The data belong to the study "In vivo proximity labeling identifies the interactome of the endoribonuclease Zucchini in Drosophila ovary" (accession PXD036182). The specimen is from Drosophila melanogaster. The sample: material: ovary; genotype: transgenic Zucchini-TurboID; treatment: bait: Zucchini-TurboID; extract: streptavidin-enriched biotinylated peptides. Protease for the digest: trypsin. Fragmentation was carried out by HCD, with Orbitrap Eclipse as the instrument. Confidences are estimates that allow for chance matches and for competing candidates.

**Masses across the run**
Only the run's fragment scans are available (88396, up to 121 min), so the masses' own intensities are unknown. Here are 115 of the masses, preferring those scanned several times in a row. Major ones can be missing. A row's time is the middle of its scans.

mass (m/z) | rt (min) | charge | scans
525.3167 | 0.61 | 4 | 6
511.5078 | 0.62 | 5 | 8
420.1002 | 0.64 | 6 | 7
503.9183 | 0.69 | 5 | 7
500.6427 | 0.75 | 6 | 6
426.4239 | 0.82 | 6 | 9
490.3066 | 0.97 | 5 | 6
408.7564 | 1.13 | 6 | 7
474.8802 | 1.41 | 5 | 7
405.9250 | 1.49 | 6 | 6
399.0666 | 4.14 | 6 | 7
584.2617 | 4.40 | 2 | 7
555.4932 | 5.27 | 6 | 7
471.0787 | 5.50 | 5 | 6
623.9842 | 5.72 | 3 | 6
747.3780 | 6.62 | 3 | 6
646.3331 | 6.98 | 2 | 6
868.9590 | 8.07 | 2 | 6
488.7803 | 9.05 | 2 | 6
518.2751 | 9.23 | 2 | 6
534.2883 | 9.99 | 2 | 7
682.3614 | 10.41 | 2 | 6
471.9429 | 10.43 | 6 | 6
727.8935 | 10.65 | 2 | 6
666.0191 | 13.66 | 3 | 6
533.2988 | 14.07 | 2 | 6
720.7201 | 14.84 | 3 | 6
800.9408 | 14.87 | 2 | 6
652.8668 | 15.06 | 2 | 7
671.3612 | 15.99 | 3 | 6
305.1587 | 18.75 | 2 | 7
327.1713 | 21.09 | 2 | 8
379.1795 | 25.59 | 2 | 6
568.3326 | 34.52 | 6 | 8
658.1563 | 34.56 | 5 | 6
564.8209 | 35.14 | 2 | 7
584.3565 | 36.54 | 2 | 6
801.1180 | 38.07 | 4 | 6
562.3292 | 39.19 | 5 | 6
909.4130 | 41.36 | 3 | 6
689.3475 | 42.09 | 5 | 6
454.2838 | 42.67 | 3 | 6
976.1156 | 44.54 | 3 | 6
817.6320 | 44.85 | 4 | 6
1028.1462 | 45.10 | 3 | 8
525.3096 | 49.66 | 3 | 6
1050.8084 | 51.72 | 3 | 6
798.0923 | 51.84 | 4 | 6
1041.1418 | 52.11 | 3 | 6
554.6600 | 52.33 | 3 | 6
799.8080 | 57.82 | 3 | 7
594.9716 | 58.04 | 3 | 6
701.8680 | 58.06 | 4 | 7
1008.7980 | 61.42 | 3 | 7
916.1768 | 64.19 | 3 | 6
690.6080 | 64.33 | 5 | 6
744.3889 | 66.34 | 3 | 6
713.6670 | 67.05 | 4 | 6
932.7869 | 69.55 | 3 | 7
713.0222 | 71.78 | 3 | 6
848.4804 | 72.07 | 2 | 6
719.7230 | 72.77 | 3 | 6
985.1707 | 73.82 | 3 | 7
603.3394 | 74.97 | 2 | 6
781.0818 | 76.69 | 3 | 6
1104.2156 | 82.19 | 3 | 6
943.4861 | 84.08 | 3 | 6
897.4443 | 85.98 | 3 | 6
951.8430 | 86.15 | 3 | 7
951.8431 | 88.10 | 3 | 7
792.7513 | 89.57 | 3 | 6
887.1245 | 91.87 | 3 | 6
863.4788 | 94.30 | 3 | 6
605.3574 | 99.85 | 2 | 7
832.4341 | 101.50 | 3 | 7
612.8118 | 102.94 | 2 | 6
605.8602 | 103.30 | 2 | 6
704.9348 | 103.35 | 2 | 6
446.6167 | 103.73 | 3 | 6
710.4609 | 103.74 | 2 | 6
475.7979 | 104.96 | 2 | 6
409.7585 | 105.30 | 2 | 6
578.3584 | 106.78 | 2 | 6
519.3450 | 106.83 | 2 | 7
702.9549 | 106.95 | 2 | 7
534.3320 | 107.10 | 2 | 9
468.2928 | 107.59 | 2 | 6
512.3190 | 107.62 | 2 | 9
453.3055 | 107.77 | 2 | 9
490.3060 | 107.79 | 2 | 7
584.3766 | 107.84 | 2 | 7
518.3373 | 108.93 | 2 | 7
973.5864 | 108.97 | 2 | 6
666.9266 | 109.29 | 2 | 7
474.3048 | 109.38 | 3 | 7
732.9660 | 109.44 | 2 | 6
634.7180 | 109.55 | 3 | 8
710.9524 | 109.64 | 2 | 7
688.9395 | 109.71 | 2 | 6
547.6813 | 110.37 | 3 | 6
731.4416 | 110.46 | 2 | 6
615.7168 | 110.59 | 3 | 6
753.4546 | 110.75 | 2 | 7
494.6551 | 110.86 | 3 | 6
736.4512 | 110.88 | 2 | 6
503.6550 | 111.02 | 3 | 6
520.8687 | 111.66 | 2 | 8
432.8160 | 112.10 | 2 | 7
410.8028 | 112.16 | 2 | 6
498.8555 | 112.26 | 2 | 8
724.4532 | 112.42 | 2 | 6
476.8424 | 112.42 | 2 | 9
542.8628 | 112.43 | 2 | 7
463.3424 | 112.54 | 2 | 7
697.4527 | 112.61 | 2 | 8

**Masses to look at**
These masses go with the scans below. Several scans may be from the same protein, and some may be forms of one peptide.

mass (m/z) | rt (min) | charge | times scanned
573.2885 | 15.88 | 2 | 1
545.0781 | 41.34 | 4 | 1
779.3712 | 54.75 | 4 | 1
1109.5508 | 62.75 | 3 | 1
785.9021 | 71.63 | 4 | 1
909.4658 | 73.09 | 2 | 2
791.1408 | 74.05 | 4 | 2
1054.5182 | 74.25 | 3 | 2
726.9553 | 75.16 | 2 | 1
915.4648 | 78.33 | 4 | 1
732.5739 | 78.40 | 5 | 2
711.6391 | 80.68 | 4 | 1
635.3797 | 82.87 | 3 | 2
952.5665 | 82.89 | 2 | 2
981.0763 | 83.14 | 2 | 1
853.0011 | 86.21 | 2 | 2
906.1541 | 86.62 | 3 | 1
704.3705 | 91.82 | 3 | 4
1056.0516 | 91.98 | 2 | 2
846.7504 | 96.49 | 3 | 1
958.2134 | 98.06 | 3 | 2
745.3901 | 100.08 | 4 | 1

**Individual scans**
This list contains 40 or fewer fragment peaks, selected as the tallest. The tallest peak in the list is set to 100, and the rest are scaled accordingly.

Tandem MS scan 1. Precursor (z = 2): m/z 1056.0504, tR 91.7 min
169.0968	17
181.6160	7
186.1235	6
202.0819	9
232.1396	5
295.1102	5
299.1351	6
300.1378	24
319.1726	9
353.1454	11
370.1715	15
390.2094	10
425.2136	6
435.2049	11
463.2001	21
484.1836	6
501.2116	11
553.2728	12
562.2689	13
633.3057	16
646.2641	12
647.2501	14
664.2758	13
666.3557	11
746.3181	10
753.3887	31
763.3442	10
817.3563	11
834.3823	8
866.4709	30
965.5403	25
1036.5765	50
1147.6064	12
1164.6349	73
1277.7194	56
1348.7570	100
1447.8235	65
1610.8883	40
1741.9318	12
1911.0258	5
Peak assignments: {"y2": 232.1396, "y3": 319.1726, "y4": 390.2094, "y5": 553.2728, "y6": 666.3557, "y7": 753.3887, "y8": 866.4709, "y9": 965.5403, "y10": 1036.5765, "y11": 1164.6349, "y12": 1277.7194, "y13": 1348.7570, "y14": 1447.8235, "y15": 1610.8883, "y16": 1741.9318, "b2": 202.0819, "b3": 299.1351, "b4": 370.1715, "b5": 501.2116, "b6": 664.2758, "b7": 763.3442, "b8": 834.3823, "y11-NH3": 1147.6064, "b4-NH3": 353.1454, "b5-NH3": 484.1836, "b6-H2O": 646.2641, "b6-NH3": 647.2501, "b7-NH3": 746.3181, "b8-NH3": 817.3563, "int(PA)": 169.0968, "int(MY)": 295.1102, "int(PAM)": 300.1378, "int(PAMY)": 463.2001, "int(PAMYV)": 562.2689, "int(PAMYVA)": 633.3057}
First choice: NSPAMYVAIQAVLSLYASGR
Posterior probability: 0.99
Lower-ranked matches: none in contention

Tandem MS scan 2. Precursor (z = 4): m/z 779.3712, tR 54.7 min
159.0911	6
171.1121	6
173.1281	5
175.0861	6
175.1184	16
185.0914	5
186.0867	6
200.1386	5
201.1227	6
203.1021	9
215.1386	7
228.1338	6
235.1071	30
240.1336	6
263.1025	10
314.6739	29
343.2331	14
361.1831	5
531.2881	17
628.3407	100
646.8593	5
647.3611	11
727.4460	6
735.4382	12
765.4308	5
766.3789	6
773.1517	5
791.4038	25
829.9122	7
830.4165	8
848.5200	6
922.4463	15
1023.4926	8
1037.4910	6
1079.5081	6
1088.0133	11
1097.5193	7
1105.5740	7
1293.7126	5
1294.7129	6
Peak assignments: {"y1": 175.1184, "y3": 361.1831, "y5": 531.2881, "y6": 628.3407, "y6++": 314.6739, "y7": 791.4038, "y8": 922.4463, "y9": 1023.4926, "b14++": 829.9122, "b19-H2O++": 1037.4910, "b20-H2O++": 1088.0133, "int(GI)": 171.1121, "int(TT-H2O)": 185.0914, "int(AN)": 186.0867, "int(NI-CO)": 200.1386, "int(TT)": 203.1021, "int(NI)": 228.1338, "int(YA)": 235.1071, "b14++ 13C": 830.4165}
First choice: C(pyrocam)DVDIRKDLYANIVMSGGTTMYPGIADR
Posterior probability: 0.25
Lower-ranked matches: none in contention

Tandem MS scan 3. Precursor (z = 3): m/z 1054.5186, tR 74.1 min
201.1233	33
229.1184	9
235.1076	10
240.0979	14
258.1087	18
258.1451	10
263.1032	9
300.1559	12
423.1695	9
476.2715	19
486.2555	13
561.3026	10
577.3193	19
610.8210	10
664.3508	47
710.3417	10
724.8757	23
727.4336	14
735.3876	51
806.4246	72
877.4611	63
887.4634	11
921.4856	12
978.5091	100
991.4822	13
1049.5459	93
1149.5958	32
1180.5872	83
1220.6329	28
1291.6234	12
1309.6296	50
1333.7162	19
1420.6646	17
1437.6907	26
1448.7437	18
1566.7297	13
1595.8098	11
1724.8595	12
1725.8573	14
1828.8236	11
Peak assignments: {"y4": 476.2715, "y5": 577.3193, "y6": 664.3508, "y7": 735.3876, "y8": 806.4246, "y9": 877.4611, "y10": 978.5091, "y11": 1049.5459, "y12": 1180.5872, "y13": 1309.6296, "y14": 1437.6907, "y15": 1566.7297, "y17": 1828.8236, "b2": 229.1184, "b4": 486.2555, "b6": 727.4336, "b7": 887.4634, "b9": 1149.5958, "b10": 1220.6329, "b10++": 610.8210, "b11": 1333.7162, "b12": 1448.7437, "b12++": 724.8757, "b13": 1595.8098, "b14": 1724.8595, "b16++": 991.4822, "y2-H2O": 258.1451, "y13-H2O": 1291.6234, "y14-NH3": 1420.6646, "y14-H2O++": 710.3417, "a2": 201.1233, "int(DF-CO)": 235.1076, "int(EQ-H2O)": 240.0979, "int(EQ)": 258.1087, "int(DF)": 263.1032, "int(ALD)": 300.1559, "int(C(cam)YV)": 423.1695, "b14 13C": 1725.8573}
First choice: DIKEKLC(cam)YVALDFEQEMATAAASTSLEK
Posterior probability: 0.99
Lower-ranked matches: none in contention

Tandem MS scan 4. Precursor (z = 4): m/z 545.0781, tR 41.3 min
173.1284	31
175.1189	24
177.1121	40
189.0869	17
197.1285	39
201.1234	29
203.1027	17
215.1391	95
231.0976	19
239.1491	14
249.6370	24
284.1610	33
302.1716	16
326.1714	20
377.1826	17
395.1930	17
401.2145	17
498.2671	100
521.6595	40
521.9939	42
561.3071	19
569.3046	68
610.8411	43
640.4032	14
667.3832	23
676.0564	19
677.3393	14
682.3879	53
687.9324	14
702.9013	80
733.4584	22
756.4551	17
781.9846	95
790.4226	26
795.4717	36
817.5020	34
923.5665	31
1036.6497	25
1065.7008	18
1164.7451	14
Peak assignments: {"y1": 175.1189, "y3": 401.2145, "y4": 498.2671, "y4++": 249.6370, "y5": 569.3046, "y6": 682.3879, "y7": 795.4717, "y8": 923.5665, "y9": 1036.6497, "y10": 1164.7451, "y13++": 733.4584, "y14++": 781.9846, "y14+++": 521.6595, "y15++": 817.5020, "b3-H2O": 326.1714, "a2": 215.1391, "int(SL-CO)": 173.1284, "int(TS)": 189.0869, "int(SL)": 201.1234, "int(ITS-H2O)": 284.1610, "int(ITS)": 302.1716, "int(APPE)": 395.1930, "int(PSTIKI)": 640.4032, "y14+++ 13C": 521.9939}
First choice: EITSLAPSTIKIKIIAPPER
Posterior probability: 0.99
Lower-ranked matches: none in contention

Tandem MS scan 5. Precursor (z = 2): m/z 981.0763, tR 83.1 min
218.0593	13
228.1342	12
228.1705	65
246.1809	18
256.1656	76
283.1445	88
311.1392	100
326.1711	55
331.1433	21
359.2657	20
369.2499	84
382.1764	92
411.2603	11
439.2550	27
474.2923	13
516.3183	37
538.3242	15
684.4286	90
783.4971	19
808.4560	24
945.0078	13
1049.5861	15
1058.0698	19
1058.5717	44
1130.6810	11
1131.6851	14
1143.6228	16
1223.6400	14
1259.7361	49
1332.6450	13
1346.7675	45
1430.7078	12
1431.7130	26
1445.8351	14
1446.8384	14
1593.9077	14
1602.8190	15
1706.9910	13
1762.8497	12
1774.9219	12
Peak assignments: {"y8": 808.4560, "y13": 1259.7361, "y14": 1346.7675, "y15": 1445.8351, "b2": 256.1656, "b3": 369.2499, "b4": 516.3183, "a2": 228.1705, "int(AVG)": 228.1342, "y15 13C": 1446.8384}
First choice: (cam)-VVLFVSPLAAVGGVITYAK
Posterior probability: 0.40
Lower-ranked matches: none in contention

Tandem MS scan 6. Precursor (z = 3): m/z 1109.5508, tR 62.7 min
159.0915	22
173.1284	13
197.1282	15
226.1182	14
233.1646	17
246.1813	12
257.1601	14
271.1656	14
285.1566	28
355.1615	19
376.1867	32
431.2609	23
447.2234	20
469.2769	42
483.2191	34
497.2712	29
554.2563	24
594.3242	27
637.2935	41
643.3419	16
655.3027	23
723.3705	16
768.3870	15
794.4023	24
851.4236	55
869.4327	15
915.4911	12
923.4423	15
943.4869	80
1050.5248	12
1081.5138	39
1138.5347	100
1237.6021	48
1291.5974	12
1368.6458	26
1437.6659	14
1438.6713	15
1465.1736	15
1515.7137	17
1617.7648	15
Peak assignments: {"y2": 246.1813, "y4": 431.2609, "y5": 594.3242, "y6": 723.3705, "y7": 794.4023, "y8": 923.4423, "y10": 1081.5138, "y11": 1138.5347, "y12": 1237.6021, "y13": 1368.6458, "y14": 1515.7137, "b3": 376.1867, "b4": 447.2234, "b6": 643.3419, "b10": 943.4869, "a2": 233.1646, "a10": 915.4911, "int(PV)": 197.1282, "int(PGA)": 226.1182, "int(NAV)": 285.1566, "int(PGAE)": 355.1615, "int(PGAEQ)": 483.2191, "int(PVSGGV)": 497.2712, "int(PGAEQA)": 554.2563}
First choice: FIDAPVSGGVPGAEQATLTFMVGGTEAEYNAVK
Posterior probability: 0.90
Lower-ranked matches: none in contention

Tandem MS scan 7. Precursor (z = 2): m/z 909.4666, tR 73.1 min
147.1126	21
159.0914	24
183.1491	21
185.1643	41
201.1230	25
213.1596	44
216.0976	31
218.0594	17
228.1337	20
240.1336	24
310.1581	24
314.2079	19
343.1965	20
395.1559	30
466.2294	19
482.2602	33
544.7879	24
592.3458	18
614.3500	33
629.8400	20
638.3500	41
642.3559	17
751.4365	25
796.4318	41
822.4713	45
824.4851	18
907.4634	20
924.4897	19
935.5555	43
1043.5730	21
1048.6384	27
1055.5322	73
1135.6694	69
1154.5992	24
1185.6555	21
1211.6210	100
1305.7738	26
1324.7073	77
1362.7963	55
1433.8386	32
Peak assignments: {"y1": 147.1126, "y6": 592.3458, "y8": 796.4318, "y9": 924.4897, "y10": 1055.5322, "y11": 1154.5992, "y12": 1211.6210, "y13": 1324.7073, "b4": 395.1559, "y9-NH3": 907.4634}
First choice: SSYGVLGVMQGFGAAFVK
Posterior probability: 0.99
Lower-ranked matches: none in contention

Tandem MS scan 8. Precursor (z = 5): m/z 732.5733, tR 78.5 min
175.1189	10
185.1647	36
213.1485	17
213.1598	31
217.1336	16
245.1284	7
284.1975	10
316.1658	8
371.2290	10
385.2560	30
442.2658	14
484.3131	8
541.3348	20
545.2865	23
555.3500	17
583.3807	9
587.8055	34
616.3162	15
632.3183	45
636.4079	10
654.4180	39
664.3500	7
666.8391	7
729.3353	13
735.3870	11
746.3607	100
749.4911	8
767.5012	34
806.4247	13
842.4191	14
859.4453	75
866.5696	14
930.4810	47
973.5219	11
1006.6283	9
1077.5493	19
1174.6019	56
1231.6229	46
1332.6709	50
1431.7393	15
Relative to scan 3, this peptide measures about 497.30 Da heavier. The peaks in common include scan 3's y6, y7 and y8. Shifted by that mass, divided by the ion's charge: scan 3's b12++ to 973.5219 (b16++ here).
Peak assignments: {"y6": 664.3500, "y7": 735.3870, "y8": 806.4247, "b16++": 973.5219, "y3-H2O": 371.2290, "y9-H2O": 859.4453, "b20-NH3++": 1231.6229, "b22-NH3++": 1332.6709}
First choice: EIVRDIKEKLC(cam)YVALDFEQEMATAAASTSLEK
Posterior probability: 0.60
Lower-ranked matches: none in contention
Apparently also in the isolation window: VLASGLLLVTGPFALNSC(cam)PLR (3+), giving y1 175.1189, b2 213.1598, b3 284.1975, y3 385.2560, b6 541.3348, y4 545.2865, y5 632.3183, b7 654.4180, y6 746.3607, b8 767.5012, b9 866.5696, y8 930.4810, y9 1077.5493, y10 1174.6019, y13 1431.7393

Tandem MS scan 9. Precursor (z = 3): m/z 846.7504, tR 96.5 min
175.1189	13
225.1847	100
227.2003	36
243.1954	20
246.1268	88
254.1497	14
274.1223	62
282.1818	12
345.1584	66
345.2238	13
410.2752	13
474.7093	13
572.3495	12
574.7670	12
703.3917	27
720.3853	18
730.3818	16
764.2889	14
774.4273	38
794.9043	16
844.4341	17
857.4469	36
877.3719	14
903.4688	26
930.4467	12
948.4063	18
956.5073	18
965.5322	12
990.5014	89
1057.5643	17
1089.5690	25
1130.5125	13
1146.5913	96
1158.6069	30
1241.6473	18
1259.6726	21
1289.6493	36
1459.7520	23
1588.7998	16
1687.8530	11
Peak assignments: {"y1": 175.1189, "y3": 345.2238, "y5": 572.3495, "y6": 703.3917, "y7": 774.4273, "y8": 903.4688, "y9": 990.5014, "y10": 1089.5690, "y11": 1146.5913, "y12": 1259.6726, "b2": 274.1223, "b6": 764.2889, "b7": 877.3719, "b8": 948.4063, "b10-H2O": 1130.5125, "a2": 246.1268}
First choice: LC(cam)NNMMLAISMIGVSEAMNLAVR
Posterior probability: 0.99
Lower-ranked matches: none in contention

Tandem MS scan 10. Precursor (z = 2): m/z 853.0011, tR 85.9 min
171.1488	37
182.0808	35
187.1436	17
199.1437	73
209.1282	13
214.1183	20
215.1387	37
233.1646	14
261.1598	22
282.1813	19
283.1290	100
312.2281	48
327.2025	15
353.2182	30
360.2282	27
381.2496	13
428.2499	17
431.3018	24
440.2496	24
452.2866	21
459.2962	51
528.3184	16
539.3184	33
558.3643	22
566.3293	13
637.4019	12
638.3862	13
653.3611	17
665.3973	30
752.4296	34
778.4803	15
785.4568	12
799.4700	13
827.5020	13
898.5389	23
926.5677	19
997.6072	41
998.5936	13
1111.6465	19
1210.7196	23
Peak assignments: {"y1": 182.0808, "y2": 283.1290, "b2": 199.1437, "b3": 312.2281, "b4": 459.2962, "b5": 558.3643, "b9": 926.5677, "b10": 997.6072, "b13": 1210.7196, "a2": 171.1488, "a4": 431.3018, "int(IT-CO)": 187.1436, "int(VGG)": 214.1183, "int(IT)": 215.1387, "int(LF-CO)": 233.1646, "int(LF)": 261.1598, "int(PLA)": 282.1813, "int(GGVI)": 327.2025, "int(PLAA)": 353.2182, "int(VLF)": 360.2282, "int(PLAAV)": 452.2866}
First choice: VVLFVSPLAAVGGVITY
Posterior probability: 0.99
Lower-ranked matches: none in contention

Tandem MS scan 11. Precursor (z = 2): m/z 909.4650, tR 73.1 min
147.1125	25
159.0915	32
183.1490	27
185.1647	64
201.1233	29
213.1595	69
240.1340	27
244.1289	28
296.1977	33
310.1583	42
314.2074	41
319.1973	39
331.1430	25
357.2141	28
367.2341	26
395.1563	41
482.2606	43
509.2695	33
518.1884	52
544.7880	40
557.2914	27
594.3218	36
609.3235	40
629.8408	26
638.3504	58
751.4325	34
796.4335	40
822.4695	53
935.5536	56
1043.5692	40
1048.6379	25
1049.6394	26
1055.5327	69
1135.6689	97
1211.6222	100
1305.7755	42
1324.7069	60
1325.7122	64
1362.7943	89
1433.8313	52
The same precursor as scan 7 and at about the same time. The peaks in common include scan 7's b4, y1, y8, y10, y12 and y13.
Peak assignments: {"y1": 147.1125, "y8": 796.4335, "y10": 1055.5327, "y12": 1211.6222, "y13": 1324.7069, "b4": 395.1563, "y13 13C": 1325.7122}
First choice: SSYGVLGVMQGFGAAFVK
Posterior probability: 0.90
Lower-ranked matches: none in contention

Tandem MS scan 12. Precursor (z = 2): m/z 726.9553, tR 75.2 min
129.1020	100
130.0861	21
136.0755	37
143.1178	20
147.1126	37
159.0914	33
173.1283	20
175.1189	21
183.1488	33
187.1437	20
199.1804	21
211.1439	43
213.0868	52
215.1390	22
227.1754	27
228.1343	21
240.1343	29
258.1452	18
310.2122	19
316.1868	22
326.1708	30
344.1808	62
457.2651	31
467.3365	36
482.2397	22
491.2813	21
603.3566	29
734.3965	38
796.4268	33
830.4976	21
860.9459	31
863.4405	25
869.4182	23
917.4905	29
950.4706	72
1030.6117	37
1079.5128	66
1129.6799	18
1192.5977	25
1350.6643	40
Peak assignments: {"y1": 147.1126, "y8": 830.4976, "y10": 1030.6117, "y11": 1129.6799, "b2": 211.1439, "y1-H2O": 129.1020, "y1-NH3": 130.0861, "a2": 183.1488}
First choice: IPLVSITLIADAVK
Posterior probability: 0.90
Lower-ranked matches: none in contention

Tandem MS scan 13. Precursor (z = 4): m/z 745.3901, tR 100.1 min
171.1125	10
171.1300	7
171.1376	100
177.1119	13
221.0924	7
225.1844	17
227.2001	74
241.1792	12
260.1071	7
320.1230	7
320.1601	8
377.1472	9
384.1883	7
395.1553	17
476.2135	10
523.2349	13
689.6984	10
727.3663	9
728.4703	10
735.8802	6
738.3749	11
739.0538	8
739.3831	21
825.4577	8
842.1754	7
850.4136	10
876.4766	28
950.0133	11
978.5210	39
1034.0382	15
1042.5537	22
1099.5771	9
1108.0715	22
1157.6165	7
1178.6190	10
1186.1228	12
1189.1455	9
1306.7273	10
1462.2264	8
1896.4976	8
Peak assignments: {"y5": 523.2349, "y8": 850.4136, "y9": 978.5210, "y11": 1178.6190, "y12": 1306.7273, "y17++": 876.4766, "y18++": 950.0133, "y20++": 1042.5537, "y21++": 1108.0715, "y21+++": 739.0538, "y22++": 1157.6165, "y23++": 1186.1228, "b4": 395.1553, "y20-NH3++": 1034.0382, "y21-NH3++": 1099.5771, "b3-H2O": 320.1230, "b4-H2O": 377.1472, "b5-H2O": 476.2135, "int(LG)": 171.1125, "int(YG)": 221.0924, "int(MQ)": 260.1071, "int(YGV)": 320.1601, "y21+++ 13C": 739.3831}
First choice: SSYGVLGVMQGFGAAFVKLSKLVDSDSSK selected as M+1
Posterior probability: 0.90
Lower-ranked matches: none in contention

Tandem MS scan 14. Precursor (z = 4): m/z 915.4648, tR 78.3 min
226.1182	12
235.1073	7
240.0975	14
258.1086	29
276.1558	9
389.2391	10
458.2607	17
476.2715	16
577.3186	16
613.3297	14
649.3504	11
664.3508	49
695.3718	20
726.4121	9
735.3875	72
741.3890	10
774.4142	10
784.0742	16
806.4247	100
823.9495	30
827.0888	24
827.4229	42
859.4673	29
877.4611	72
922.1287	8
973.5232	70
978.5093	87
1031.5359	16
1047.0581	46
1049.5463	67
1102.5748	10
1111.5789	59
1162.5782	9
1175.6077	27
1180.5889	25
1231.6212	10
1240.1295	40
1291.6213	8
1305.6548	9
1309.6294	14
Against scan 3, this peptide measures about 497.30 Da heavier. Shared peaks include that scan's y6, y7, y8, y9, y10, y11, y12 and y13. Moved by the same mass, divided by the ion's charge: scan 3's b2 to 726.4121 (b6 here), b10++ to 859.4673 (b14++ here), b12++ to 973.5232 (b16++ here), b16++ to 1240.1295 (b20++ here).
Peak assignments: {"y2": 276.1558, "y3": 389.2391, "y4": 476.2715, "y5": 577.3186, "y6": 664.3508, "y7": 735.3875, "y8": 806.4247, "y9": 877.4611, "y10": 978.5093, "y11": 1049.5463, "y12": 1180.5889, "y13": 1309.6294, "b5": 613.3297, "b6": 726.4121, "b12++": 774.4142, "b13++": 823.9495, "b14++": 859.4673, "b16++": 973.5232, "b16+++": 649.3504, "b17++": 1047.0581, "b18++": 1111.5789, "b18+++": 741.3890, "b19++": 1175.6077, "b19+++": 784.0742, "b20++": 1240.1295, "b20+++": 827.0888, "b21++": 1305.6548, "y4-H2O": 458.2607, "y11-H2O": 1031.5359, "y12-H2O": 1162.5782, "y13-H2O": 1291.6213, "b18-H2O++": 1102.5748, "b20-NH3++": 1231.6212, "int(EQ-H2O)": 240.0975, "int(EQ)": 258.1086, "b20+++ 13C": 827.4229}
First choice: EIVRDIKEKLC(cam)YVALDFEQEMATAAASTSLEK
Posterior probability: 0.99
Lower-ranked matches: none in contention

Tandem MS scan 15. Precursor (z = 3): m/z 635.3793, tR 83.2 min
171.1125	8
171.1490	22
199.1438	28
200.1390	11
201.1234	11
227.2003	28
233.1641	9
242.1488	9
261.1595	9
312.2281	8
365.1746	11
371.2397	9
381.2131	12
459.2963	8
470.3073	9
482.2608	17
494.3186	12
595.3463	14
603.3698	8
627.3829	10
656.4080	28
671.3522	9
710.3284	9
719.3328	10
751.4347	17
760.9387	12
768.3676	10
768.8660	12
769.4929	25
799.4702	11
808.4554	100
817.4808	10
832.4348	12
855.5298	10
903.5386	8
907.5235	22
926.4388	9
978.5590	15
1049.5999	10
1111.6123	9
Relative to scan 10, this peptide measures about 199.13 Da heavier. Shared peaks include scan 10's b2, b3 and b4. Moved by the same mass: scan 10's y1 to 381.2131 (y3 here), y2 to 482.2608 (y4 here).
Peak assignments: {"y3": 381.2131, "y4": 482.2608, "y5": 595.3463, "y7": 751.4347, "y8": 808.4554, "y9": 907.5235, "y10": 978.5590, "y11": 1049.5999, "b2": 199.1438, "b3": 312.2281, "b4": 459.2963, "b8": 855.5298, "y2-H2O": 200.1390, "y2-NH3": 201.1234, "b6-H2O": 627.3829, "a2": 171.1490, "int(AV)": 171.1125, "int(LF-CO)": 233.1641, "int(AAV)": 242.1488, "int(LF)": 261.1595}
First choice: VVLFVSPLAAVGGVITYAK
Posterior probability: 0.99
Lower-ranked matches: none in contention

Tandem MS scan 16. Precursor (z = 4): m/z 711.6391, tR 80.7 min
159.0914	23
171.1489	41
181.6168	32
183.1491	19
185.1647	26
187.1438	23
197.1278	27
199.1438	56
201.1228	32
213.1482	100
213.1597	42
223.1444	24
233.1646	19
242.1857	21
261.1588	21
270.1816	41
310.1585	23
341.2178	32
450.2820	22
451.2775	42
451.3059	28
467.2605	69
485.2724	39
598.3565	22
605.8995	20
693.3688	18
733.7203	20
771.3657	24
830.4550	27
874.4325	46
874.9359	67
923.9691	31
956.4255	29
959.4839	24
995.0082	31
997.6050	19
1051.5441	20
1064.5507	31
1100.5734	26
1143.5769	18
Peak assignments: {"y3": 450.2820, "y15++": 874.4325, "y16++": 923.9691, "y17++": 959.4839, "y18++": 995.0082, "y19++": 1051.5441, "y20+++": 733.7203, "y21++": 1143.5769, "b2": 199.1438, "b10": 997.6050, "a2": 171.1489, "int(GVI)": 270.1816, "y15++ 13C": 874.9359}
First choice: VVLFVSPLAAVGGVITYAKYDDDFRK
Posterior probability: 0.90
Lower-ranked matches: none in contention

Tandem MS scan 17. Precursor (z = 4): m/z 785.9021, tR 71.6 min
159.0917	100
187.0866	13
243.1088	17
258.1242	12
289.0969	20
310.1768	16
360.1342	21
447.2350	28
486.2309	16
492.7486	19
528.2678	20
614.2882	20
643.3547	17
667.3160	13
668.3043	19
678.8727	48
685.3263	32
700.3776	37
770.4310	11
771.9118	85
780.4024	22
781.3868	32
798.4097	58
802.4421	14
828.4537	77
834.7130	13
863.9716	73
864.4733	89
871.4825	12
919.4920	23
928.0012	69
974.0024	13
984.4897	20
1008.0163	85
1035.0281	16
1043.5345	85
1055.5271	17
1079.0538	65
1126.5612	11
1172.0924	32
Peak assignments: {"y2": 310.1768, "y3": 447.2350, "y6": 700.3776, "y12++": 643.3547, "y13++": 678.8727, "y14++": 771.9118, "y15++": 828.4537, "y16++": 863.9716, "y17++": 928.0012, "y18++": 1008.0163, "y19++": 1043.5345, "y20++": 1079.0538, "y21++": 1172.0924, "b5": 486.2309, "b6": 614.2882, "b7": 685.3263, "b8": 798.4097, "b9": 984.4897, "b10": 1055.5271, "b11": 1126.5612, "y17-NH3++": 919.4920, "y19-NH3++": 1035.0281, "b7-H2O": 667.3160, "b7-NH3": 668.3043, "b8-H2O": 780.4024, "int(NQ)": 243.1088, "int(WA)": 258.1242, "int(C(cam)Q)": 289.0969, "int(AC(cam)Q)": 360.1342, "imm W": 159.0917, "y16++ 13C": 864.4733}
First choice: TANQAQALWAAC(cam)QALWASVRAATPGVHYK
Posterior probability: 0.99
Lower-ranked matches: none in contention

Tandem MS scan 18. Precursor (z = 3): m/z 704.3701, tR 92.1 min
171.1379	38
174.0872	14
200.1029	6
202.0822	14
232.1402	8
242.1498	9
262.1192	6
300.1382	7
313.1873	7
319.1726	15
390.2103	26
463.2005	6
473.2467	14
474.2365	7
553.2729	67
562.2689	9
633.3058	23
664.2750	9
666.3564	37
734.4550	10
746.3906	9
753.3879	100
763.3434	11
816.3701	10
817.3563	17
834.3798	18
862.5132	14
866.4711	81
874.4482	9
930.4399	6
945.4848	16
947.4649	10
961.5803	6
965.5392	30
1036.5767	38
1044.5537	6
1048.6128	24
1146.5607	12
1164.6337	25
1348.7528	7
The same neutral mass as scan 1, at another charge and at about the same time. Recurring here: scan 1's y5, y6, y7, y8, y9, y10, y11 and y13.
Peak assignments: {"y2": 232.1402, "y3": 319.1726, "y4": 390.2103, "y5": 553.2729, "y6": 666.3564, "y7": 753.3879, "y8": 866.4711, "y9": 965.5392, "y10": 1036.5767, "y11": 1164.6337, "y13": 1348.7528, "b2": 202.0822, "b6": 664.2750, "b7": 763.3434, "b8": 834.3798, "b9": 947.4649, "b11": 1146.5607, "b8-H2O": 816.3701, "b8-NH3": 817.3563, "b9-NH3": 930.4399, "a2": 174.0872, "int(QA)": 200.1029, "int(IQ)": 242.1498, "int(PAM)": 300.1382, "int(AIQ)": 313.1873, "int(PAMY)": 463.2005, "int(PAMYV)": 562.2689, "int(PAMYVA)": 633.3058}
First choice: NSPAMYVAIQAVLSLYASGR
Posterior probability: 0.99
Lower-ranked matches: none in contention

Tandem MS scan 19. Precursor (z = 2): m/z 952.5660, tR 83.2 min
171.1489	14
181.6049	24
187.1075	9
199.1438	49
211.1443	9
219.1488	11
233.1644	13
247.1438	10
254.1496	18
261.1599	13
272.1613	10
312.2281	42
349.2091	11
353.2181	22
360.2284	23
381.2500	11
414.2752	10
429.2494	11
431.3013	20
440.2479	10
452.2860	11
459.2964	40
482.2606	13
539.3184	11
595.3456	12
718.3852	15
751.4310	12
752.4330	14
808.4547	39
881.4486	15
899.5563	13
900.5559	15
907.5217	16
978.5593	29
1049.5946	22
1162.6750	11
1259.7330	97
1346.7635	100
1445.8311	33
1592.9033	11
The same neutral mass as scan 15, in a different charge state and at about the same time. Shared peaks include scan 15's b4, y4, y5, y7, y8, y9, y10 and y11.
Peak assignments: {"y4": 482.2606, "y5": 595.3456, "y7": 751.4310, "y8": 808.4547, "y9": 907.5217, "y10": 978.5593, "y11": 1049.5946, "y12": 1162.6750, "y13": 1259.7330, "y14": 1346.7635, "y15": 1445.8311, "y16": 1592.9033, "b2": 199.1438, "b3": 312.2281, "b4": 459.2964, "a2": 171.1489, "a4": 431.3013, "int(VS)": 187.1075, "int(PL)": 211.1443, "int(FV-CO)": 219.1488, "int(LF-CO)": 233.1644, "int(FV)": 247.1438, "int(LF)": 261.1599, "int(PLAA)": 353.2181, "int(VLF)": 360.2284, "int(PLAAV)": 452.2860}
First choice: VVLFVSPLAAVGGVITYAK
Posterior probability: 0.99
Lower-ranked matches: none in contention

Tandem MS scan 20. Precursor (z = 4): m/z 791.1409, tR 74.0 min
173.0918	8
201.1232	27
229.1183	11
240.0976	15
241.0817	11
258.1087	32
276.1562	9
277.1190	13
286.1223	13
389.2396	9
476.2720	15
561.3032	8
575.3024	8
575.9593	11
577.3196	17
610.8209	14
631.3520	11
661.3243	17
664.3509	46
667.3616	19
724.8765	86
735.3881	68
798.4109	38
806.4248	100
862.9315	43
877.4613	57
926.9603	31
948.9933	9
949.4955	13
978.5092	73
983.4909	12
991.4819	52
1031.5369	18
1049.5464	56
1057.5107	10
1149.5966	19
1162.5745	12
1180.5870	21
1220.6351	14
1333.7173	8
Same neutral mass as scan 3, at another charge and at about the same time. Shared peaks include scan 3's y5, y6, y7, y8, y9, y10, y11 and y12.
Peak assignments: {"y2": 276.1562, "y3": 389.2396, "y4": 476.2720, "y5": 577.3196, "y6": 664.3509, "y7": 735.3881, "y8": 806.4248, "y9": 877.4613, "y10": 978.5092, "y11": 1049.5464, "y12": 1180.5870, "b2": 229.1183, "b9": 1149.5966, "b9++": 575.3024, "b10": 1220.6351, "b10++": 610.8209, "b11": 1333.7173, "b11++": 667.3616, "b12++": 724.8765, "b13++": 798.4109, "b14++": 862.9315, "b15++": 926.9603, "b16++": 991.4819, "b16+++": 661.3243, "y11-H2O": 1031.5369, "y12-H2O": 1162.5745, "a2": 201.1232, "int(AT)": 173.0918, "int(EQ-H2O)": 240.0976, "int(EQ)": 258.1087, "int(FE)": 277.1190}
First choice: DIKEKLC(cam)YVALDFEQEMATAAASTSLEK
Posterior probability: 0.99
Lower-ranked matches: none in contention

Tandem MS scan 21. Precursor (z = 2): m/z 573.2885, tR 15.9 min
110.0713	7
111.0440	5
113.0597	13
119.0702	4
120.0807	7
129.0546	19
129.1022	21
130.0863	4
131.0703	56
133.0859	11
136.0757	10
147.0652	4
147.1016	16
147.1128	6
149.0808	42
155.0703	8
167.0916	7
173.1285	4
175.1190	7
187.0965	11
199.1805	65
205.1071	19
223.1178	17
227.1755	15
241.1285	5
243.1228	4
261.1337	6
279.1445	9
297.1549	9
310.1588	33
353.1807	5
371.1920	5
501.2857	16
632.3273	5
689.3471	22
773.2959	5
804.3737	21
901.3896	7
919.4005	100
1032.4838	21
Peak assignments: {"y1": 147.1128, "y7": 804.3737, "y8": 919.4005, "y9": 1032.4838, "b2": 227.1755, "y1-H2O": 129.1022, "y1-NH3": 130.0863, "y8-H2O": 901.3896, "a2": 199.1805}
First choice: LLDEELNDGK
Posterior probability: 0.85
Lower-ranked matches: none in contention

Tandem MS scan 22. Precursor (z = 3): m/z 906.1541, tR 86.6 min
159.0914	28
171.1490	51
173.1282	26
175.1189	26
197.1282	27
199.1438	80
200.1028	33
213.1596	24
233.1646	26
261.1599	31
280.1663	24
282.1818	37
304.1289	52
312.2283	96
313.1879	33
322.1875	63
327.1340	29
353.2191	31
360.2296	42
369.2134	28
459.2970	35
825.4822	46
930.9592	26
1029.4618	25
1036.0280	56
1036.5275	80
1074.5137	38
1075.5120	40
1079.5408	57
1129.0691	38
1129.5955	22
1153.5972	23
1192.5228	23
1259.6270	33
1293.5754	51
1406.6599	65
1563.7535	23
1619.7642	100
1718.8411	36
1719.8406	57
Peak assignments: {"y1": 175.1189, "y2": 322.1875, "y8": 1029.4618, "y9": 1192.5228, "y10": 1293.5754, "y11": 1406.6599, "y14": 1619.7642, "y15": 1718.8411, "y17++": 930.9592, "y19++": 1036.0280, "y20++": 1079.5408, "y21++": 1129.0691, "b2": 199.1438, "b3": 312.2283, "b4": 459.2970, "a2": 171.1490, "int(VL)": 213.1596, "int(LF-CO)": 233.1646, "int(LF)": 261.1599, "int(PLA)": 282.1818, "int(VGGV)": 313.1879, "int(PLAA)": 353.2191, "int(VLF)": 360.2296, "int(SPLA)": 369.2134, "y19++ 13C": 1036.5275, "y15 13C": 1719.8406}
First choice: VVLFVSPLAAVGGVITYAKYDDDFR selected as M+1
Posterior probability: 0.99
Lower-ranked matches: none in contention

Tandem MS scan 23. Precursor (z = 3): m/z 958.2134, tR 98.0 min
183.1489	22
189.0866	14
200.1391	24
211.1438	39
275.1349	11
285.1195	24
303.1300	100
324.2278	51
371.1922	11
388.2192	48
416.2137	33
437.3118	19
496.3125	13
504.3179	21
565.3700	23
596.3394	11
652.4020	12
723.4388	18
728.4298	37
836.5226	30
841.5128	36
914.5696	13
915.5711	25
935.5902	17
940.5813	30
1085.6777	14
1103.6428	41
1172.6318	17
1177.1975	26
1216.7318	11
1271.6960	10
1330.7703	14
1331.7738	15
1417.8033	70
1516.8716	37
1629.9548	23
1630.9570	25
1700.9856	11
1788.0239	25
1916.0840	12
Peak assignments: no assignments
First choice: unassigned

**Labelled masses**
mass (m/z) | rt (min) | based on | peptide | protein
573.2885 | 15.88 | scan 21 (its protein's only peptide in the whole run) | LLDEELNDGK | Uncharacterized protein, isoform K (Q9VZP0) (rests on one peptide)
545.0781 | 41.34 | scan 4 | EITSLAPSTIKIKIIAPPER | Act57B
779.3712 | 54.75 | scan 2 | C(pyrocam)DVDIRKDLYANIVMSGGTTMYPGIADR (only a guess) | Act57B (or a close relative), if the peptide is right
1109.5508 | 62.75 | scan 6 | FIDAPVSGGVPGAEQATLTFMVGGTEAEYNAVK | Hibadh
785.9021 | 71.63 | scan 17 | TANQAQALWAAC(cam)QALWASVRAATPGVHYK | Mitofilin
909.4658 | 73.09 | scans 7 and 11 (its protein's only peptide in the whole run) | SSYGVLGVMQGFGAAFVK | Trf4-2 (rests on one peptide)
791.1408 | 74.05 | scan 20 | DIKEKLC(cam)YVALDFEQEMATAAASTSLEK | Act57B (or a close relative)
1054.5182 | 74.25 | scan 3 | DIKEKLC(cam)YVALDFEQEMATAAASTSLEK | Act57B (or a close relative)
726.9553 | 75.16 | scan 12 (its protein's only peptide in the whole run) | IPLVSITLIADAVK | ana3 (rests on one peptide)
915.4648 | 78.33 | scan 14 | EIVRDIKEKLC(cam)YVALDFEQEMATAAASTSLEK | Act57B (or a close relative)
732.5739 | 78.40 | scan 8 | EIVRDIKEKLC(cam)YVALDFEQEMATAAASTSLEK (uncertain) | Act57B (or a close relative), if the peptide is right
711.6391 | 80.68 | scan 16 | VVLFVSPLAAVGGVITYAKYDDDFRK | Mitofilin
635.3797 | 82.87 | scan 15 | VVLFVSPLAAVGGVITYAK | Mitofilin
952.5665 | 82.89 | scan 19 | VVLFVSPLAAVGGVITYAK | Mitofilin
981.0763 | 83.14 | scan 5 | (cam)-VVLFVSPLAAVGGVITYAK (only a guess) | Mitofilin, if the peptide is right
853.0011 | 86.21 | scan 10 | VVLFVSPLAAVGGVITY | Mitofilin
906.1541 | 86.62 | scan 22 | VVLFVSPLAAVGGVITYAKYDDDFR selected as M+1 | Mitofilin
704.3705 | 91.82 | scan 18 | NSPAMYVAIQAVLSLYASGR | Act57B (or a close relative)
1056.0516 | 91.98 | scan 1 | NSPAMYVAIQAVLSLYASGR | Act57B (or a close relative)
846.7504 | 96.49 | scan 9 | LC(cam)NNMMLAISMIGVSEAMNLAVR | Hibadh
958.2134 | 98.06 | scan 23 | unlabelled | -
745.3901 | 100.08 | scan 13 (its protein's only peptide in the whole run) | SSYGVLGVMQGFGAAFVKLSKLVDSDSSK selected as M+1 | Trf4-2 (rests on one peptide)

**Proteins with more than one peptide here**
- Scans 1, 3, 4, 14, 18 and 20: 4 peptides of Actin-57B (Act57B, P53501). These scans cover residues 129-148, 208-239 and 317-336 of its 376 residues. 3 of the peptides could also come from a close relative. Scans 2 and 8 may belong here too.
- Scans 6 and 9: 2 peptides of 3-hydroxyisobutyrate dehydrogenase, mitochondrial (Hibadh, Q9V8M5). These scans cover residues 141-173 and 197-219 of its 324 residues.
- Scans 7, 11 and 13: 2 peptides of Inactive non-canonical poly(A) RNA polymerase protein Trf4-2 (Trf4-2, Q9VC07). These scans cover residues 285-313 of its 407 residues.
- Scans 10, 15, 16, 17, 19 and 22: 5 peptides of MICOS complex subunit Mic60 (Mitofilin, P91928). These scans cover residues 74-99 and 539-567 of its 739 residues. Scan 5 may belong here too.